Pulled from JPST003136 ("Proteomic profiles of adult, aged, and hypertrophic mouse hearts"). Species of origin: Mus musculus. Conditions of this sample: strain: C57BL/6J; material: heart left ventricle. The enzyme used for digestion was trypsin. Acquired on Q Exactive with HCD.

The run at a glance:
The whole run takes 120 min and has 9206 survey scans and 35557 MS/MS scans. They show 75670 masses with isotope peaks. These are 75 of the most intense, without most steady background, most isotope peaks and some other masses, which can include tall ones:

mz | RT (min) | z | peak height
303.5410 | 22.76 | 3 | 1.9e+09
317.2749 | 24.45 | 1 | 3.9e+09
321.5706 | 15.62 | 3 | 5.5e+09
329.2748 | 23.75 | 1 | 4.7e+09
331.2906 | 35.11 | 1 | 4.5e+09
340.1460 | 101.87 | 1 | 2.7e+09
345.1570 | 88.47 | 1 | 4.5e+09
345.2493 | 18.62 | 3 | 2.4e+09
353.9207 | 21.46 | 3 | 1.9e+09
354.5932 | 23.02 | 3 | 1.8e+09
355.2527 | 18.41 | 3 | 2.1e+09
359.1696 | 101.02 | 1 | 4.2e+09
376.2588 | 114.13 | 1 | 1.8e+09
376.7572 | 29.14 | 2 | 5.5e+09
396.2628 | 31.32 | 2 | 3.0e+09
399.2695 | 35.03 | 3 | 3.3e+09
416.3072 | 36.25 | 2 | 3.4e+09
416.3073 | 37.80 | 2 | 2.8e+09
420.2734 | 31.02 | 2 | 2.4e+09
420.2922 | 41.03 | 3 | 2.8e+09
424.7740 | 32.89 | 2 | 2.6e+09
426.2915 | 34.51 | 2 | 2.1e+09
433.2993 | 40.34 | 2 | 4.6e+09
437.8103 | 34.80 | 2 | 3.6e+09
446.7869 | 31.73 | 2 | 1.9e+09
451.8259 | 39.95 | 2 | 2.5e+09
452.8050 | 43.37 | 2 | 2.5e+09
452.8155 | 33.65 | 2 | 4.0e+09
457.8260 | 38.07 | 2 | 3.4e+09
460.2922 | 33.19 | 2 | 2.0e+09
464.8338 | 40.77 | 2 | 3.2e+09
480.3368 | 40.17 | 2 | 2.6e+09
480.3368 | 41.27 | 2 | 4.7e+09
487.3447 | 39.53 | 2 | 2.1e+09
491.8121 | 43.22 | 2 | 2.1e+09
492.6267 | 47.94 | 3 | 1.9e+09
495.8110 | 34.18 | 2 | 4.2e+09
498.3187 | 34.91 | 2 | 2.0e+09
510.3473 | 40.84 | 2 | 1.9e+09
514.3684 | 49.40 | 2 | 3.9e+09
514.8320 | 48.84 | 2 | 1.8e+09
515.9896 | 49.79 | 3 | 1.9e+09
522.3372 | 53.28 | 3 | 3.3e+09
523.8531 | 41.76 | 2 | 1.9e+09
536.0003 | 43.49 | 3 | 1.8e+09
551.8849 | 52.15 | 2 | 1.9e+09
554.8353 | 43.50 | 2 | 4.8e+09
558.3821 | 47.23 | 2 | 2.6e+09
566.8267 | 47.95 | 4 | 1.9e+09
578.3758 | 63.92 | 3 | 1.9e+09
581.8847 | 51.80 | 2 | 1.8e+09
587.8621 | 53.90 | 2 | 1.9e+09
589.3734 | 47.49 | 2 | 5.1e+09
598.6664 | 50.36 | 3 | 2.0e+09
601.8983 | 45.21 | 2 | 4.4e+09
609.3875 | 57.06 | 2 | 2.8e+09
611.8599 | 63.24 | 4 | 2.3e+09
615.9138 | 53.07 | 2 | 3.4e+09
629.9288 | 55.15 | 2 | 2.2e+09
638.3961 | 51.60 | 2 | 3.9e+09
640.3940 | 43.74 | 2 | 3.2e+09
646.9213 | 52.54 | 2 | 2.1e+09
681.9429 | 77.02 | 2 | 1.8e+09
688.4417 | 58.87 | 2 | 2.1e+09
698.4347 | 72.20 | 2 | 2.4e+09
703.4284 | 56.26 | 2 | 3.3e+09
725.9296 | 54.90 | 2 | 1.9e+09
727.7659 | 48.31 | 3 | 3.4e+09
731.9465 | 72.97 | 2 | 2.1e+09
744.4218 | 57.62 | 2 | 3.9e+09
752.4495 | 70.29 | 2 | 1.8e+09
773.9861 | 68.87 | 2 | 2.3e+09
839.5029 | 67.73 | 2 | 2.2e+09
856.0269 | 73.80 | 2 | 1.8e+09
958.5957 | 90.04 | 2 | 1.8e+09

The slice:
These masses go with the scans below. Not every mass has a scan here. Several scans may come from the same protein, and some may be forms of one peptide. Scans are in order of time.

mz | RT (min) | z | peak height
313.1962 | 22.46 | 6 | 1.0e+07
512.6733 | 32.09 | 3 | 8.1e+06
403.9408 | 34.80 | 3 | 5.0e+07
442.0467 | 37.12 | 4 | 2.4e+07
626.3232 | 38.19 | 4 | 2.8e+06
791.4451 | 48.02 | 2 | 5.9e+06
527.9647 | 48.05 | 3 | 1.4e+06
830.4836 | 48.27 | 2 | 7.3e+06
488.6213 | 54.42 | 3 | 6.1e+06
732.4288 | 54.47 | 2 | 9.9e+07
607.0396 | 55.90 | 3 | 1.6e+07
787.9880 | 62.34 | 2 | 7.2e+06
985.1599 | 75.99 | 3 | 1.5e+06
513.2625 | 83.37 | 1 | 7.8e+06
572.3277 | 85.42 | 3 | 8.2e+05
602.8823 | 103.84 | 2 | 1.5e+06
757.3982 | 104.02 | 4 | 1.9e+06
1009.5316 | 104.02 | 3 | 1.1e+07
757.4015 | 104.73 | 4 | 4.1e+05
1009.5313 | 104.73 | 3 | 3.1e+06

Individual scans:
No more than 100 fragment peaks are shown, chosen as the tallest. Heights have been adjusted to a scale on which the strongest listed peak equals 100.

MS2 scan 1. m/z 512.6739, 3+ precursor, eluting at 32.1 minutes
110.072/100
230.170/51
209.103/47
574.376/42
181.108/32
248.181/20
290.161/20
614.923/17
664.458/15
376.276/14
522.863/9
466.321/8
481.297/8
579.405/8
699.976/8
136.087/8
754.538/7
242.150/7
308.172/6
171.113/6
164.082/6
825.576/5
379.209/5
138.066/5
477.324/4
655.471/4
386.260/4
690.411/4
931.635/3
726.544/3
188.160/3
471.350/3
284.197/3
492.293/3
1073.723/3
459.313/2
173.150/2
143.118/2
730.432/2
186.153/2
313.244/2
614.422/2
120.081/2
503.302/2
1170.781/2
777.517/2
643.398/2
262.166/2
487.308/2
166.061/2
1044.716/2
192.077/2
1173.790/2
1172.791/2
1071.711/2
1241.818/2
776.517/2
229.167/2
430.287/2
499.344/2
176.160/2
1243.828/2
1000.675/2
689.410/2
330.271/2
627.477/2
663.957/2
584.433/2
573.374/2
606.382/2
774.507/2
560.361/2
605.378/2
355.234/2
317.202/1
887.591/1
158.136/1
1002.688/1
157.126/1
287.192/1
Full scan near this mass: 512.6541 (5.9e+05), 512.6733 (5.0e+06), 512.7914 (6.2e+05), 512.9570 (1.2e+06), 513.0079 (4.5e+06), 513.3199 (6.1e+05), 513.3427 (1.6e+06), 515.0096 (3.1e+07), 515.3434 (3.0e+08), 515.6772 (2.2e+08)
Putative IDs:
1. HAVALLK(tmt)PTK(tmt) (0.99)
Fragment annotation:
mz,ion
376.276,y1 +K(tmt)
477.324,y2 +T
574.376,y3 +P
931.635,y4 +K(tmt)
466.321,y4++
1044.716,y5 +L
522.863,y5++
579.405,y6++ +L
614.923,y7++ +A
664.458,y8++ +V
699.976,y9++ +A
209.103,b2 +HA
308.172,b3 +V
379.209,b4 +A
492.293,b5 +L
605.378,b6 +L
459.313,y2-H2O
290.161,b3-H2O
181.108,a2
143.118,int(AV-CO)
171.113,int(AV)
242.150,int(AVA)
284.197,int(VAL)
355.234,int(AVAL)
471.350,int(LK(tmt))
584.433,int(LLK(tmt))
655.471,int(ALLK(tmt))
110.072,H immonium
230.170,tag ion

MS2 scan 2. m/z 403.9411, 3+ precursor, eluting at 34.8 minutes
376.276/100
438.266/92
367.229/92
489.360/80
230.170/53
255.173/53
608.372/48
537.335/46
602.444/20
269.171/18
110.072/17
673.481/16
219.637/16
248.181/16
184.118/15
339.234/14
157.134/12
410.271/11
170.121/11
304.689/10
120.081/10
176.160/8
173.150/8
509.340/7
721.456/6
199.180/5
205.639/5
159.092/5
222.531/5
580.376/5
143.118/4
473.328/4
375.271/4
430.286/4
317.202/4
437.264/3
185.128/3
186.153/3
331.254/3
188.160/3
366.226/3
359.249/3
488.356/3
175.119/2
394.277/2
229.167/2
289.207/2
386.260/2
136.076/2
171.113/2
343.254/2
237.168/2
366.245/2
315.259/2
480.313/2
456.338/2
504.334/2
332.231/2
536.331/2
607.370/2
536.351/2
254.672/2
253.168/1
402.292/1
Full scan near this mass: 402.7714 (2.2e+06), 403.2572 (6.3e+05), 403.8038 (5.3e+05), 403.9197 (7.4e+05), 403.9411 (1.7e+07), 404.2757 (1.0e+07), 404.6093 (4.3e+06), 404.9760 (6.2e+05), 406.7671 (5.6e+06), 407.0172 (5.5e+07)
Putative IDs:
1. (tmt)-HAVALLK(tmt) (0.98)
Fragment annotation:
mz,ion
376.276,y1 +K(tmt)
489.360,y2 +L
602.444,y3 +L
673.481,y4 +A
367.229,b1 +(tmt)-H
184.118,b1++
438.266,b2 +A
219.637,b2++
537.335,b3 +V
269.171,b3++
608.372,b4 +A
304.689,b4++
721.456,b5 +L
359.249,y1-NH3
339.234,a1
410.271,a2
509.340,a3
580.376,a4
143.118,int(AV-CO)
157.134,int(AL-CO)
171.113,int(AV)
185.128,int(AL)
110.072,H immonium
230.170,tag ion

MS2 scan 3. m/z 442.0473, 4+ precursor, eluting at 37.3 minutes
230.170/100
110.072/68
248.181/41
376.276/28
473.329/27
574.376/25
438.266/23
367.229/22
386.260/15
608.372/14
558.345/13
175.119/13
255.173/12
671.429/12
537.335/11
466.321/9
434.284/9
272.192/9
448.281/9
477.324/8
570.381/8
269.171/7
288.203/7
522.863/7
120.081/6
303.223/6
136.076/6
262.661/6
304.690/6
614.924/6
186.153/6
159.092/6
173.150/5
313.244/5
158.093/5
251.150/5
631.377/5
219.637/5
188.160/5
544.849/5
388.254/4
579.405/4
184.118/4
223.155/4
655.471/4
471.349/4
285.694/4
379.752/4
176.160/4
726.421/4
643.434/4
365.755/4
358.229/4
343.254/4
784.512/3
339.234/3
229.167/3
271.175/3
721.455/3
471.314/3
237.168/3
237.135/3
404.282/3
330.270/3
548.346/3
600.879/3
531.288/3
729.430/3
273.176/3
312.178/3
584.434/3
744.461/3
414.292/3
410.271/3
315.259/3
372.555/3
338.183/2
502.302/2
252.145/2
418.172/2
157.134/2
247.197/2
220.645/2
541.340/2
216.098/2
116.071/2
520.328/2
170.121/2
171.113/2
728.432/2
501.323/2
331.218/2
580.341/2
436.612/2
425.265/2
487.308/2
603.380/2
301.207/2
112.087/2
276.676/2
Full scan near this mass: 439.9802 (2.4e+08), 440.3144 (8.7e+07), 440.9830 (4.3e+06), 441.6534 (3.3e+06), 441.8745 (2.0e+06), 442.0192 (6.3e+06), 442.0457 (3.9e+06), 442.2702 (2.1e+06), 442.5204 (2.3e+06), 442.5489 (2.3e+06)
Against scan 1, the neutral mass is about 229.16 Da heavier. Recurring here: that scan's y1, y2, y3, y4++, y5++, y6++ and y7++. Shifted by that mass: that scan's b2 to 438.266, b3 to 537.335, b4 to 608.372, b5 to 721.455.
Putative IDs:
1. (tmt)-HAVALLK(tmt)PTK(tmt) (0.99)
Fragment annotation:
mz,ion
376.276,y1 +K(tmt)
477.324,y2 +T
574.376,y3 +P
466.321,y4++ +K(tmt)
522.863,y5++ +L
579.405,y6++ +L
614.924,y7++ +A
367.229,b1 +(tmt)-H
184.118,b1++
438.266,b2 +A
219.637,b2++
537.335,b3 +V
269.171,b3++
608.372,b4 +A
304.690,b4++
721.455,b5 +L
339.234,a1
410.271,a2
584.434,int(LLK(tmt))
655.471,int(ALLK(tmt))
110.072,H immonium
230.170,tag ion

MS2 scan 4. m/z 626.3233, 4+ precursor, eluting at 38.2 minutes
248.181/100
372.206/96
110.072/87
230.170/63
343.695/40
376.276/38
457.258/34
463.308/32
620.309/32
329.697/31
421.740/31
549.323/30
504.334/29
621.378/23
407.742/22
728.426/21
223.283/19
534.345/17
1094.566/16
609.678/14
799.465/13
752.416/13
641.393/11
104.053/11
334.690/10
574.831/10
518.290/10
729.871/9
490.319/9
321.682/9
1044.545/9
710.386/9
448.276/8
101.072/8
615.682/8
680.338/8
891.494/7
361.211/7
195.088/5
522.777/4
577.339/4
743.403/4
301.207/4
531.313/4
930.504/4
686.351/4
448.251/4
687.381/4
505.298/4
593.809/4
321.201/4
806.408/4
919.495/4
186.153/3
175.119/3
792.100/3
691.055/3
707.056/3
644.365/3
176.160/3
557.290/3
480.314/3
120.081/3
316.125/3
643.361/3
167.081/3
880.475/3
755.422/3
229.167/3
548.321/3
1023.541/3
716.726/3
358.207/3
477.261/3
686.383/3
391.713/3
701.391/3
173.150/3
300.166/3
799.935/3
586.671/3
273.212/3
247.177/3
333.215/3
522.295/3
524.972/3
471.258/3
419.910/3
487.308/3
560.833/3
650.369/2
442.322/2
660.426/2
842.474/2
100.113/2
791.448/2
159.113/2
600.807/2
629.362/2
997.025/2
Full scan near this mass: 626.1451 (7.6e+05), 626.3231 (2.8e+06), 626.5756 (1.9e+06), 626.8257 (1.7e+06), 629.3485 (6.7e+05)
Putative IDs:
1. (tmt)-AFTHGVAMSGGGGVNMASHQK(tmt) (0.99)
Fragment annotation:
mz,ion
376.276,y1 +K(tmt)
504.334,y2 +Q
641.393,y3 +H
321.201,y3++
728.426,y4 +S
799.465,y5 +A
930.504,y6 +M
686.351,y12++
301.207,b1 +(tmt)-A
448.276,b2 +F
549.323,b3 +T
686.383,b4 +H
343.695,b4++
743.403,b5 +G
372.206,b5++
842.474,b6 +V
421.740,b6++
457.258,b7++ +A
1044.545,b8 +M
522.777,b8++
680.338,b13++
729.871,b14++ +V
487.308,y2-NH3
531.313,b3-H2O
334.690,b4-H2O++
448.251,b7-H2O++
557.290,b9-H2O++
273.212,a1
195.088,int(HG)
101.072,Q immonium
104.053,M immonium
110.072,H immonium
120.081,F immonium
230.170,tag ion

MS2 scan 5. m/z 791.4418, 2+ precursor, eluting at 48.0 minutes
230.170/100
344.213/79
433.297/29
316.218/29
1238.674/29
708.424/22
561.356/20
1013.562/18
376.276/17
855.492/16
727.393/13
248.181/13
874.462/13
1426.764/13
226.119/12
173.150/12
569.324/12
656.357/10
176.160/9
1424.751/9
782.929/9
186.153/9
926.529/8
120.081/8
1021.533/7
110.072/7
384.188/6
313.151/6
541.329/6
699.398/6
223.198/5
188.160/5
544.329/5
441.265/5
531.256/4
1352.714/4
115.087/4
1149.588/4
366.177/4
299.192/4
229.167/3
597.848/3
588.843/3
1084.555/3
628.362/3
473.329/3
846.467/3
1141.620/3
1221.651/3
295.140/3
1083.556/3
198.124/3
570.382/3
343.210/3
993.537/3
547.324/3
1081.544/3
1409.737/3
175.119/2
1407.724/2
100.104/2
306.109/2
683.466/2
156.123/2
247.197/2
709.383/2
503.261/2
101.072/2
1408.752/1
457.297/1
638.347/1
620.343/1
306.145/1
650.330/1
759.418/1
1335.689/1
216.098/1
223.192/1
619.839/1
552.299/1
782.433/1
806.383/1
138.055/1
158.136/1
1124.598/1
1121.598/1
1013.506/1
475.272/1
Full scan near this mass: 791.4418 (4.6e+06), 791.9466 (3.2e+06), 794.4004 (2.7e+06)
Putative IDs:
1. (tmt)-NPQSAFFQGK(tmt) (0.99)
Fragment annotation:
mz,ion
376.276,y1 +K(tmt)
433.297,y2 +G
561.356,y3 +Q
708.424,y4 +F
855.492,y5 +F
926.529,y6 +A
1013.562,y7 +S
1141.620,y8 +Q
1238.674,y9 +P
619.839,y9++
344.213,b1 +(tmt)-N
441.265,b2 +P
569.324,b3 +Q
656.357,b4 +S
727.393,b5 +A
874.462,b6 +F
1021.533,b7 +F
1149.588,b8 +Q
544.329,y3-NH3
1124.598,y8-NH3
1221.651,y9-NH3
552.299,b3-NH3
638.347,b4-H2O
709.383,b5-H2O
316.218,a1
541.329,a3
628.362,a4
699.398,a5
846.467,a6
993.537,a7
1121.598,a8
782.433,precursor-H2O++
782.929,precursor-NH3++
198.124,int(PQ-CO)
216.098,int(QS)
226.119,int(PQ)
295.140,int(PQS-H2O)
306.145,int(SAF)
313.151,int(PQS)
384.188,int(PQSA)
531.256,int(PQSAF)
101.072,Q immonium
120.081,F immonium
230.170,tag ion
620.343,y9++ iso1

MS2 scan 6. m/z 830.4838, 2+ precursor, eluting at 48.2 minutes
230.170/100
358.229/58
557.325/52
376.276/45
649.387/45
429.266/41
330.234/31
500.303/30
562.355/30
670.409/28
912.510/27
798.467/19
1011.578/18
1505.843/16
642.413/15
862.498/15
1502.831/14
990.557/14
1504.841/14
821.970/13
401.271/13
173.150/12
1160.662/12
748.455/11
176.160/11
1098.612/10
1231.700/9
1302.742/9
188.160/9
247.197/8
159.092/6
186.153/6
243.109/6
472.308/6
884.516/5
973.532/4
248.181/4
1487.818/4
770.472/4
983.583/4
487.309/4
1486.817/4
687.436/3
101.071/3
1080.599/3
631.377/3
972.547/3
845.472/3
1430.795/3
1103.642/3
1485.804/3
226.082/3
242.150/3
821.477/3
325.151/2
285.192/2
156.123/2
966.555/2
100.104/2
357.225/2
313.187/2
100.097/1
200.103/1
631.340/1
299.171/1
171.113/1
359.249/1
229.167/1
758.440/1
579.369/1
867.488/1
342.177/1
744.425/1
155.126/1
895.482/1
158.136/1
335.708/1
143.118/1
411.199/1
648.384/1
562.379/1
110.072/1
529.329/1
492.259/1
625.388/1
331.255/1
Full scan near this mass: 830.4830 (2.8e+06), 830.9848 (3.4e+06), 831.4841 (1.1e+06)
Putative IDs:
1. (tmt)-QAAGIQNVSWK(tmt) (0.99)
Fragment annotation:
mz,ion
376.276,y1 +K(tmt)
562.355,y2 +W
649.387,y3 +S
748.455,y4 +V
862.498,y5 +N
990.557,y6 +Q
1103.642,y7 +I
1160.662,y8 +G
1231.700,y9 +A
1302.742,y10 +A
358.229,b1 +(tmt)-Q
429.266,b2 +A
500.303,b3 +A
557.325,b4 +G
670.409,b5 +I
798.467,b6 +Q
912.510,b7 +N
1011.578,b8 +V
1098.612,b9 +S
359.249,y1-NH3
631.377,y3-H2O
845.472,y5-NH3
972.547,y6-H2O
973.532,y6-NH3
895.482,b7-NH3
1080.599,b9-H2O
330.234,a1
401.271,a2
472.308,a3
529.329,a4
642.413,a5
770.472,a6
884.516,a7
983.583,a8
821.477,precursor-H2O++
821.970,precursor-NH3++
143.118,int(GI-CO)
171.113,int(GI)
200.103,int(AAG)
242.150,int(IQ)
243.109,int(QN)
299.171,int(GIQ)
313.187,int(AAGI)
342.177,int(QNV)
101.071,Q immonium
159.092,W immonium
230.170,tag ion

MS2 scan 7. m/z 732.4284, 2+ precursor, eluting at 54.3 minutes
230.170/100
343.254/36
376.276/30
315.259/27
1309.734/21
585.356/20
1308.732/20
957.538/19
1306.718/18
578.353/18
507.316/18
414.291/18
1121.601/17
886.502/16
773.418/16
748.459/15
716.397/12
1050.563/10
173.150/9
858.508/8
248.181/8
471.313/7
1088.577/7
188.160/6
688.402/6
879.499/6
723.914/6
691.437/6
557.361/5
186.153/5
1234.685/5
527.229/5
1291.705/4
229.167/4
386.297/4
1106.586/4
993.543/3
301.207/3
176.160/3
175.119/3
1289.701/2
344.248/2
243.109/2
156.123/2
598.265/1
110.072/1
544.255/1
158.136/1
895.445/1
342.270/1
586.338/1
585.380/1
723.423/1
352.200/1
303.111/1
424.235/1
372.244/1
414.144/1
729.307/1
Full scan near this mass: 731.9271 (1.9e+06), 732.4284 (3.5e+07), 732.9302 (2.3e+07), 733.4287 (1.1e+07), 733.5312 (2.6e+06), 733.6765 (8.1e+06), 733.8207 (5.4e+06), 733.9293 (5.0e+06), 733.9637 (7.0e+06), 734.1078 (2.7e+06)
Putative IDs:
1. (tmt)-IAGNMGLAMK(tmt) (0.99)
Fragment annotation:
mz,ion
376.276,y1 +K(tmt)
507.316,y2 +M
578.353,y3 +A
691.437,y4 +L
748.459,y5 +G
879.499,y6 +M
993.543,y7 +N
1050.563,y8 +G
1121.601,y9 +A
343.254,b1 +(tmt)-I
414.291,b2 +A
471.313,b3 +G
585.356,b4 +N
716.397,b5 +M
773.418,b6 +G
886.502,b7 +L
957.538,b8 +A
1088.577,b9 +M
315.259,a1
386.297,a2
557.361,a4
688.402,a5
858.508,a7
723.423,precursor-H2O++
723.914,precursor-NH3++
243.109,int(AGN)
303.111,int(GNM)
230.170,tag ion

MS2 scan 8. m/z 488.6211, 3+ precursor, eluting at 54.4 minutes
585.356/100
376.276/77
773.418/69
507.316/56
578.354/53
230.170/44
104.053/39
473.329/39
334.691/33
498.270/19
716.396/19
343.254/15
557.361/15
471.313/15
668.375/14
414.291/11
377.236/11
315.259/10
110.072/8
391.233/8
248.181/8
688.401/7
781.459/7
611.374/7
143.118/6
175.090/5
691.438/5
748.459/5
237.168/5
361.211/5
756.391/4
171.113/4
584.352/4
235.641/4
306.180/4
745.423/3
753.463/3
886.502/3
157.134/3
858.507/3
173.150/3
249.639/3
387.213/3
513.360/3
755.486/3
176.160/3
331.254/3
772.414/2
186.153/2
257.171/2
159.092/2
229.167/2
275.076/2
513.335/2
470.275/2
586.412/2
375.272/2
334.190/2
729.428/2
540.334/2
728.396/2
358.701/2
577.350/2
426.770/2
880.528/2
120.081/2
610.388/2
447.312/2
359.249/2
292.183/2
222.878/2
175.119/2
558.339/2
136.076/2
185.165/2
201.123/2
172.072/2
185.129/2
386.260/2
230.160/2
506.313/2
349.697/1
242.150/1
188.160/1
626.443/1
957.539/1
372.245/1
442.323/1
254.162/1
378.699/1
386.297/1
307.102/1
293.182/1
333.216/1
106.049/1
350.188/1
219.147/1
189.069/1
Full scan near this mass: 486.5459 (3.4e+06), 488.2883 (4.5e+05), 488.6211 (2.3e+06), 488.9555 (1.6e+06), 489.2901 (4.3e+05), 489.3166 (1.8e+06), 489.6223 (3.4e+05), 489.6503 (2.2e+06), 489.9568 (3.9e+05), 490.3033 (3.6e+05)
The same neutral mass as scan 7, at another charge and at about the same time. Recurring here: that scan's b6, b7, b8, y1, y2, y3, y4 and y5.
Putative IDs:
1. (tmt)-IAGNMGLAMK(tmt) (0.99)
Fragment annotation:
mz,ion
376.276,y1 +K(tmt)
507.316,y2 +M
254.162,y2++
578.354,y3 +A
691.438,y4 +L
748.459,y5 +G
343.254,b1 +(tmt)-I
414.291,b2 +A
471.313,b3 +G
585.356,b4 +N
716.396,b5 +M
773.418,b6 +G
886.502,b7 +L
957.539,b8 +A
359.249,y1-NH3
756.391,b6-NH3
315.259,a1
386.297,a2
557.361,a4
688.401,a5
745.423,a6
858.507,a7
143.118,int(GL-CO)
157.134,int(LA-CO)
171.113,int(GL)
172.072,int(GN)
185.129,int(LA)
189.069,int(MG)
242.150,int(GLA)
104.053,M immonium
230.170,tag ion
Likely also present: (tmt)-MHLGLVIPK(tmt), charge 3, m/z 489.32; its peaks: y2 473.329, b2 498.270, y3 586.412, b4 668.375, b5 781.459, b6 880.528

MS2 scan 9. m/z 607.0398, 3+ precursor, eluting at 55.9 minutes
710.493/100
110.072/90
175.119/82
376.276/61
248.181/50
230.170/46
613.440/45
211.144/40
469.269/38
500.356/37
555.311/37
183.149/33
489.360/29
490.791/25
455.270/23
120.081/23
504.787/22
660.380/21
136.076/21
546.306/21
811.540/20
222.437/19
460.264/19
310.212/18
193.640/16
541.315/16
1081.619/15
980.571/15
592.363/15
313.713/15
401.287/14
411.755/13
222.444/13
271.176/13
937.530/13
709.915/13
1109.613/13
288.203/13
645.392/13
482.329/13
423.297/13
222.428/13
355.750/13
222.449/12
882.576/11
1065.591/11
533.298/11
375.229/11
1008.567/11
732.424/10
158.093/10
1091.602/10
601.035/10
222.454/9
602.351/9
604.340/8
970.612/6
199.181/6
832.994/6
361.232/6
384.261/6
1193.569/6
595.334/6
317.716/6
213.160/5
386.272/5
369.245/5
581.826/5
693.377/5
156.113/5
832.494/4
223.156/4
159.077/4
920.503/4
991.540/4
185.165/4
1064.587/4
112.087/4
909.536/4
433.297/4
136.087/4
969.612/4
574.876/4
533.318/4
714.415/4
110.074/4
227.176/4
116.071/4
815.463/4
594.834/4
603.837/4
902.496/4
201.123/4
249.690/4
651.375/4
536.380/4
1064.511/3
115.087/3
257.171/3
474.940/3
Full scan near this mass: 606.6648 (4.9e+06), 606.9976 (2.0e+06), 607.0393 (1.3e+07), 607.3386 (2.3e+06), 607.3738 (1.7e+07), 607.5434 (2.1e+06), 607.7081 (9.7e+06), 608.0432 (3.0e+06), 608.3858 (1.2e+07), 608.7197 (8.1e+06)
Putative IDs:
1. (tmt)-RLYSTSATPLVLLR (0.99)
Fragment annotation:
mz,ion
175.119,y1 +R
288.203,y2 +L
401.287,y3 +L
500.356,y4 +V
613.440,y5 +L
710.493,y6 +P
355.750,y6++
811.540,y7 +T
882.576,y8 +A
969.612,y9 +S
386.272,b1 +(tmt)-R
193.640,b1++
375.229,b4++ +LYS
937.530,b6 +TS
469.269,b6++
1008.567,b7 +A
504.787,b7++
1109.613,b8 +T
555.311,b8++
603.837,b9++ +P
660.380,b10++ +L
709.915,b11++ +V
158.093,y1-NH3
271.176,y2-NH3
384.261,y3-NH3
482.329,b2-NH3
645.392,b3-NH3
732.424,b4-NH3
832.494,b5-H2O
920.503,b6-NH3
460.264,b6-H2O++
991.540,b7-NH3
1091.602,b8-H2O
546.306,b8-H2O++
594.834,b9-H2O++
651.375,b10-H2O++
909.536,a6
980.571,a7
1081.619,a8
601.035,precursor-H2O+++
159.077,int(SA)
183.149,int(PL-CO)
185.165,int(LV-CO)
199.181,int(LL-CO)
211.144,int(PL)
213.160,int(LV)
227.176,int(LL)
310.212,int(PLV)
423.297,int(PLVL)
536.380,int(PLVLL)
112.087,R-NH3 immonium
136.076,Y immonium
230.170,tag ion
595.334,b9-H2O++ iso1

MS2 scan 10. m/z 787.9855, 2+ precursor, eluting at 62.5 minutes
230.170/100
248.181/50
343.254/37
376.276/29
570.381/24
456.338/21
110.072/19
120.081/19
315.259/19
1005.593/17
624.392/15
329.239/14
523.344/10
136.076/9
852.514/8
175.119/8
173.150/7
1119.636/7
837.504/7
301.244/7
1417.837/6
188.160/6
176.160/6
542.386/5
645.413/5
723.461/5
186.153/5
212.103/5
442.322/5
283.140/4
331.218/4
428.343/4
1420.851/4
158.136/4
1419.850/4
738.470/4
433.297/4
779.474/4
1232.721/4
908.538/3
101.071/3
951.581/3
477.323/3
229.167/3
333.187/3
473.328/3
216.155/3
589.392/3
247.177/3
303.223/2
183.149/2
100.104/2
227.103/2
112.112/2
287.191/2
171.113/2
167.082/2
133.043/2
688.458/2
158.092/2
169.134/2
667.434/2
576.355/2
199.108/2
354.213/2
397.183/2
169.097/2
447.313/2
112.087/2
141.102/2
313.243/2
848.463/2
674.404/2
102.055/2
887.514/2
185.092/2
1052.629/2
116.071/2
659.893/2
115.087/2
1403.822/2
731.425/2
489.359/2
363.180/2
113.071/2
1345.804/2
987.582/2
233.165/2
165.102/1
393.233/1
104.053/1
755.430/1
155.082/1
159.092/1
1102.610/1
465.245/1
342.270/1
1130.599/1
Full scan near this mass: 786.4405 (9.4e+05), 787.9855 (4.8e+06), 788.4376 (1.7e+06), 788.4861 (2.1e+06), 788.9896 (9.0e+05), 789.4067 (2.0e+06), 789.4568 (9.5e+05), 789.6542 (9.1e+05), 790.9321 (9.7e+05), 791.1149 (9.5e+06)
Putative IDs:
1. (tmt)-LINPANVTFK(tmt) (0.99)
Fragment annotation:
mz,ion
376.276,y1 +K(tmt)
523.344,y2 +F
624.392,y3 +T
723.461,y4 +V
837.504,y5 +N
908.538,y6 +A
1005.593,y7 +P
1119.636,y8 +N
1232.721,y9 +I
343.254,b1 +(tmt)-L
456.338,b2 +I
570.381,b3 +N
667.434,b4 +P
738.470,b5 +A
852.514,b6 +N
951.581,b7 +V
1052.629,b8 +T
987.582,y7-H2O
1102.610,y8-NH3
315.259,a1
428.343,a2
542.386,a3
779.474,precursor-NH3++
283.140,int(NPA)
397.183,int(NPAN)
120.081,F immonium
230.170,tag ion

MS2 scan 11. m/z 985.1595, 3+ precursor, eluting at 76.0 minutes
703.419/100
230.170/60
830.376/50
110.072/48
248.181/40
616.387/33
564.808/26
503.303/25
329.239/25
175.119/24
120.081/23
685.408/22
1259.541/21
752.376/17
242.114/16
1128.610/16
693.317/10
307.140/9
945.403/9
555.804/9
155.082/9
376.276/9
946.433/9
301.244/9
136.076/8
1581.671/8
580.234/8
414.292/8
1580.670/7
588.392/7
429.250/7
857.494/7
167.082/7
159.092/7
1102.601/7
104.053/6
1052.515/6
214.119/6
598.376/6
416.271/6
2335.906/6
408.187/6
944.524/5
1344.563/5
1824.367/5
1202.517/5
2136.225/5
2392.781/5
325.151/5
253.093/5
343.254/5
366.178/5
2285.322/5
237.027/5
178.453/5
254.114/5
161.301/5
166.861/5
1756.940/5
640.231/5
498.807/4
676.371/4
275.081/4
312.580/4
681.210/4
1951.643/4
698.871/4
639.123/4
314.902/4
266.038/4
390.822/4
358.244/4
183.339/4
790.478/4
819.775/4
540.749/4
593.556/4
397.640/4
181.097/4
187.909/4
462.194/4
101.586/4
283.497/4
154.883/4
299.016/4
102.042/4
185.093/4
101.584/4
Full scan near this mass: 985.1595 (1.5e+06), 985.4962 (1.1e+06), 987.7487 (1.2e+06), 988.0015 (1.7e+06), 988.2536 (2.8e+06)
Putative IDs:
1. (tmt)-VSSISPGSTTLLSSFGAWDHIC(cam)NMR picked at isotope +1 (0.99)
Fragment annotation:
mz,ion
175.119,y1 +R
580.234,y4 +C(cam)NM
693.317,y5 +I
830.376,y6 +H
945.403,y7 +D
1202.517,y9 +AW
1259.541,y10 +G
1580.670,y13 +SSF
329.239,b1 +(tmt)-V
416.271,b2 +S
503.303,b3 +S
616.387,b4 +I
703.419,b5 +S
857.494,b7 +PG
944.524,b8 +S
598.376,b4-H2O
685.408,b5-H2O
1128.610,b10-H2O
301.244,a1
588.392,a4
155.082,int(PG)
167.082,int(SP-H2O)
185.093,int(SP)
242.114,int(SPG)
253.093,int(DH)
275.081,int(C(cam)N)
366.178,int(DHI)
104.053,M immonium
110.072,H immonium
120.081,F immonium
159.092,W immonium
230.170,tag ion
1581.671,y13 iso1

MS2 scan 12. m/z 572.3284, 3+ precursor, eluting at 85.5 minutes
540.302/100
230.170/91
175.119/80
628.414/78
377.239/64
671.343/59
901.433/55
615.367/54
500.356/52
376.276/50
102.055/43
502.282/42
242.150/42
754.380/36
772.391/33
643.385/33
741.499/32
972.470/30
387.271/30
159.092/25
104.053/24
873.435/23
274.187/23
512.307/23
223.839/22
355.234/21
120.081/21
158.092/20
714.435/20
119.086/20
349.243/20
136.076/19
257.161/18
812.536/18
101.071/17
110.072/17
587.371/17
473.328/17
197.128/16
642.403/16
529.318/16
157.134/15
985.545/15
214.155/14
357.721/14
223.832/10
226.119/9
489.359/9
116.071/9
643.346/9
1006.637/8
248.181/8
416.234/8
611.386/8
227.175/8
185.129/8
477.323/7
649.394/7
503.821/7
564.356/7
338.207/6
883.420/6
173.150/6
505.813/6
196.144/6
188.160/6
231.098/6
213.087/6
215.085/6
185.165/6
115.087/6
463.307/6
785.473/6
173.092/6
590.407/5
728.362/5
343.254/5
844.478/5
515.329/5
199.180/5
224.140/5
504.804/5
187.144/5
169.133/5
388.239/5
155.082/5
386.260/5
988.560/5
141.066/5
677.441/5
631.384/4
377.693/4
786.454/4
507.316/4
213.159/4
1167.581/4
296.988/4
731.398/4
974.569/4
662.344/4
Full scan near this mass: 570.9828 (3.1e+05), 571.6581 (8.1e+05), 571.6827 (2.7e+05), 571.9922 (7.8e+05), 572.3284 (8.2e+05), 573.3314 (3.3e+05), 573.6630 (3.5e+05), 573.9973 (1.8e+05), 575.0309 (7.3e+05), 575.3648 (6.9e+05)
Putative IDs:
1. (tmt)-FYMTEAIQLIVR picked at isotope +2 (0.99)
Fragment annotation:
mz,ion
175.119,y1 +R
274.187,y2 +V
387.271,y3 +I
500.356,y4 +L
628.414,y5 +Q
741.499,y6 +I
812.536,y7 +A
377.239,b1 +(tmt)-F
540.302,b2 +Y
671.343,b3 +M
772.391,b4 +T
901.433,b5 +E
972.470,b6 +A
158.092,y1-NH3
257.161,y2-NH3
611.386,y5-NH3
754.380,b4-H2O
883.420,b5-H2O
349.243,a1
512.307,a2
643.346,a3
873.435,a5
157.134,int(AI-CO)
185.129,int(AI)
185.165,int(IV-CO)
199.180,int(LI-CO)
213.087,int(TE-H2O)
213.159,int(IV)
214.155,int(IQ-CO)
227.175,int(LI)
231.098,int(TE)
242.150,int(IQ)
355.234,int(IQL)
101.071,Q immonium
102.055,E immonium
104.053,M immonium
120.081,F immonium
136.076,Y immonium
230.170,tag ion

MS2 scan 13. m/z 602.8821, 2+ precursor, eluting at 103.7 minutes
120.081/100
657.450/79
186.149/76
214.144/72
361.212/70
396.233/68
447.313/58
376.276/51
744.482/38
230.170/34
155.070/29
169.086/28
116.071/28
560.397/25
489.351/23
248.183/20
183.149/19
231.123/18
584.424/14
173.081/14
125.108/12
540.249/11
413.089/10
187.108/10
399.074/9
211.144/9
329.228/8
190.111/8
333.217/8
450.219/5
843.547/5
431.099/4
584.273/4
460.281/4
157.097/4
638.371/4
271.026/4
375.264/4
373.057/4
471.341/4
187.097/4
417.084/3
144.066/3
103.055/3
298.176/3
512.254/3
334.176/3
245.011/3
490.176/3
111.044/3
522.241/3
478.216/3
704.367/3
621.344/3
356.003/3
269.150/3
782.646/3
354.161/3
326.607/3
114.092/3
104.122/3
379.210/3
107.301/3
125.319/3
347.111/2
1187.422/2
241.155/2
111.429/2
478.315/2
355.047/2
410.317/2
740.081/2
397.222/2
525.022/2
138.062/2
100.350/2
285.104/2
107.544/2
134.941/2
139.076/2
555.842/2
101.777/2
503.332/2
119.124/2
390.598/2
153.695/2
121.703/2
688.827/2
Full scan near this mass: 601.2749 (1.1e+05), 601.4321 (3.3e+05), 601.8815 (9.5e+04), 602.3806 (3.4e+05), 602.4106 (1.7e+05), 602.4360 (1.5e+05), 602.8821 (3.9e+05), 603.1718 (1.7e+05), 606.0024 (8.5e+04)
Putative IDs:
1. (tmt)-MPSVALK(tmt) picked at isotope +1 (0.90)
Fragment annotation:
mz,ion
376.276,y1 +K(tmt)
489.351,y2 +L
560.397,y3 +A
843.547,y6 +PSV
361.212,b1 +(tmt)-M
333.217,a1
230.170,tag ion

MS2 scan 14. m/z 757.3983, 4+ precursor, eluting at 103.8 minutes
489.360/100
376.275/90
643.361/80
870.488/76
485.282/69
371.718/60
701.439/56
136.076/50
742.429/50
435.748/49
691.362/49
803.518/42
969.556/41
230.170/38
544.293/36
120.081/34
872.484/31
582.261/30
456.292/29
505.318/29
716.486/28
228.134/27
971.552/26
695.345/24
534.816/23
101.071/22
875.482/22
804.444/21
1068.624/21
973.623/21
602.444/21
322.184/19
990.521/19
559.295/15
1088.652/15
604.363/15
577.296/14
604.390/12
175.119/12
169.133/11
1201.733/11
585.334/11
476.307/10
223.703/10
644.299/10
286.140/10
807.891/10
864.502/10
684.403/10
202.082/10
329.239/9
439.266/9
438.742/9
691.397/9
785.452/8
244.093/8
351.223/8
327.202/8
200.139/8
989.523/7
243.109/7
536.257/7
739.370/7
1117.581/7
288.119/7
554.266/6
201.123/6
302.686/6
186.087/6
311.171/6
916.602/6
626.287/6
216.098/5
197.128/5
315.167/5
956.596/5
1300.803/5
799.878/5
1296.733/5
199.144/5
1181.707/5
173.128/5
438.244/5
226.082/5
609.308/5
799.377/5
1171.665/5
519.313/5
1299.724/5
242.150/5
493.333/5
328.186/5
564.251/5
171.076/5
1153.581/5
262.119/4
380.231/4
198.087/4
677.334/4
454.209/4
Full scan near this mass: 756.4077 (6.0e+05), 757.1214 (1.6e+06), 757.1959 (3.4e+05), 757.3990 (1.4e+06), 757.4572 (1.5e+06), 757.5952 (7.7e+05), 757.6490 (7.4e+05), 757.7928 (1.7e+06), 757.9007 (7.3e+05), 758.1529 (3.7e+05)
Putative IDs:
1. (tmt)-VFQSNANYAENFIQSIVSTVEPALR (0.99)
Fragment annotation:
mz,ion
175.119,y1 +R
456.292,y4 +PAL
585.334,y5 +E
684.403,y6 +V
785.452,y7 +T
872.484,y8 +S
971.552,y9 +V
1171.665,y11 +SI
1299.724,y12 +Q
329.239,b1 +(tmt)-V
476.307,b2 +F
604.363,b3 +Q
691.397,b4 +S
990.521,b7 +NAN
1153.581,b8 +Y
439.266,y4-NH3
101.071,Q immonium
120.081,F immonium
136.076,Y immonium
230.170,tag ion
Likely also present: (tmt)-DAQVVQVVLDGLSNILK(tmt), charge 3, m/z 757.12; its peaks: y1 376.275, y2 489.360, b3 544.293, y3 602.444, b4 643.361, y4 716.486, b5 742.429, y5 803.518, b6 870.488, y6 916.602, b7 969.556, y7 973.623, b8 1068.624, y8 1088.652, b9 1181.707, y9 1201.733, b10 1296.733, y10 1300.803

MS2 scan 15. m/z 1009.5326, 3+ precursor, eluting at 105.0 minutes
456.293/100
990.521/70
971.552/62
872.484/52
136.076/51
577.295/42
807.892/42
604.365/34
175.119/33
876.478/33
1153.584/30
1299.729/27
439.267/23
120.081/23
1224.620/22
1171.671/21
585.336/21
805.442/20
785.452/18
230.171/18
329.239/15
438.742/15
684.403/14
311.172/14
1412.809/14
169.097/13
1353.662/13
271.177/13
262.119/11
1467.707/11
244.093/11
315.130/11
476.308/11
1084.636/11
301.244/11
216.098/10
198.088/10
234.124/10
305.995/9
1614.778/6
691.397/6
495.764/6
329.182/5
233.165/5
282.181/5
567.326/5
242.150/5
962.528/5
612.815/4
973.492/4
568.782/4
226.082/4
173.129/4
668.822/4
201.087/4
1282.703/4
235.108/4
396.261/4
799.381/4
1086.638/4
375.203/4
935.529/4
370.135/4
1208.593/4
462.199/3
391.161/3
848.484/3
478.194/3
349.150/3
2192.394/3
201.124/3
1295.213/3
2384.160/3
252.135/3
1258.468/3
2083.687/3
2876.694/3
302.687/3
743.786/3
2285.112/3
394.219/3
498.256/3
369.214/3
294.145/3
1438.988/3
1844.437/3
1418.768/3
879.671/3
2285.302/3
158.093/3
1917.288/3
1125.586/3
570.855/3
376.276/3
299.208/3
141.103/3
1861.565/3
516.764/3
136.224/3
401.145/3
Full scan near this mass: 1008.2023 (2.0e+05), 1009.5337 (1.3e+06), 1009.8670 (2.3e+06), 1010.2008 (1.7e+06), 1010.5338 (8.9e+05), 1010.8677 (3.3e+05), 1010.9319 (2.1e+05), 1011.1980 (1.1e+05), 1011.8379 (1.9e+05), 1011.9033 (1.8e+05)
The same neutral mass as scan 14, in a different charge state. Shared peaks include that scan's y4, y5, y6, y7, y8, y9, y11 and y12.
Putative IDs:
1. (tmt)-VFQSNANYAENFIQSIVSTVEPALR (0.99)
Fragment annotation:
mz,ion
175.119,y1 +R
456.293,y4 +PAL
585.336,y5 +E
684.403,y6 +V
785.452,y7 +T
872.484,y8 +S
971.552,y9 +V
1084.636,y10 +I
1171.671,y11 +S
1299.729,y12 +Q
1412.809,y13 +I
329.239,b1 +(tmt)-V
476.308,b2 +F
604.365,b3 +Q
691.397,b4 +S
805.442,b5 +N
876.478,b6 +A
990.521,b7 +N
1153.584,b8 +Y
1224.620,b9 +A
1353.662,b10 +E
1467.707,b11 +N
1614.778,b12 +F
158.093,y1-NH3
271.177,y2-NH3
439.267,y4-NH3
567.326,y5-H2O
1282.703,y12-NH3
973.492,b7-NH3
301.244,a1
848.484,a6
962.528,a7
1125.586,a8
141.103,int(PA-CO)
169.097,int(PA)
173.129,int(SI-CO)
198.088,int(QS-H2O)
201.087,int(AE)
201.124,int(SI)
216.098,int(QS)
226.082,int(EN-H2O)
234.124,int(NF-CO)
235.108,int(YA)
242.150,int(IQ)
244.093,int(EN)
262.119,int(NF)
282.181,int(PAL)
311.172,int(IQS-H2O)
315.130,int(AEN)
329.182,int(IQS)
349.150,int(ANY)
375.203,int(NFI)
391.161,int(ENF)
462.199,int(AENF)
478.194,int(NYAE)
120.081,F immonium
136.076,Y immonium
230.171,tag ion

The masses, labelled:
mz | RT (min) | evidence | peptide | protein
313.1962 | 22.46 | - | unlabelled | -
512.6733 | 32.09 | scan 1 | HAVALLK(tmt)PTK(tmt) | Coq6
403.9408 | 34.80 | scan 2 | (tmt)-HAVALLK(tmt) | Coq6
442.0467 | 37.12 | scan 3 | (tmt)-HAVALLK(tmt)PTK(tmt) | Coq6
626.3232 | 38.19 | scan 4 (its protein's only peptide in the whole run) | (tmt)-AFTHGVAMSGGGGVNMASHQK(tmt) | Add3 (rests on one peptide)
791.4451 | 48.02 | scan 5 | (tmt)-NPQSAFFQGK(tmt) | Scp2
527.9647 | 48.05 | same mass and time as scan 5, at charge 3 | (tmt)-NPQSAFFQGK(tmt) | Scp2
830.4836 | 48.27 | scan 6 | (tmt)-QAAGIQNVSWK(tmt) | Coq6
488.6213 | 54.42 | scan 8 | (tmt)-IAGNMGLAMK(tmt) | Scp2
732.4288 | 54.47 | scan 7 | (tmt)-IAGNMGLAMK(tmt) | Scp2
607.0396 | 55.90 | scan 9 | (tmt)-RLYSTSATPLVLLR | Coq6
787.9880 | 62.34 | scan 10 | (tmt)-LINPANVTFK(tmt) | Lypla1
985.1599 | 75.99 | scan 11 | (tmt)-VSSISPGSTTLLSSFGAWDHIC(cam)NMR picked at isotope +1 | Coq6
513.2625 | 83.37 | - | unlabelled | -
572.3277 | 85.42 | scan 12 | (tmt)-FYMTEAIQLIVR picked at isotope +2 | Pgm1
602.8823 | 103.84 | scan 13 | (tmt)-MPSVALK(tmt) picked at isotope +1 | Scp2
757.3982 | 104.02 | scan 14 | (tmt)-VFQSNANYAENFIQSIVSTVEPALR | Pgm1
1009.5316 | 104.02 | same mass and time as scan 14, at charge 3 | (tmt)-VFQSNANYAENFIQSIVSTVEPALR | Pgm1
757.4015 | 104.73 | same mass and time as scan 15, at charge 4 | (tmt)-VFQSNANYAENFIQSIVSTVEPALR | Pgm1
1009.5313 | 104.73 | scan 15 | (tmt)-VFQSNANYAENFIQSIVSTVEPALR | Pgm1

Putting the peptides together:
- Scans 1, 2, 3, 6, 9 and 11: 5 peptides of Ubiquinone biosynthesis monooxygenase COQ6, mitochondrial (Coq6, Q8R1S0). These scans cover residues 95-119, 224-234, 324-333 and 440-453 of its 476 residues.
- Scans 5, 7, 8 and 13: 3 peptides of Sterol carrier protein 2 (Scp2, P32020). These scans cover residues 1-7, 513-522 and 525-534 of its 547 residues.
- Scans 12, 14 and 15: 2 peptides of Phosphoglucomutase-1 (Pgm1, Q9D0F9). These scans cover residues 28-52 and 65-76 of its 562 residues.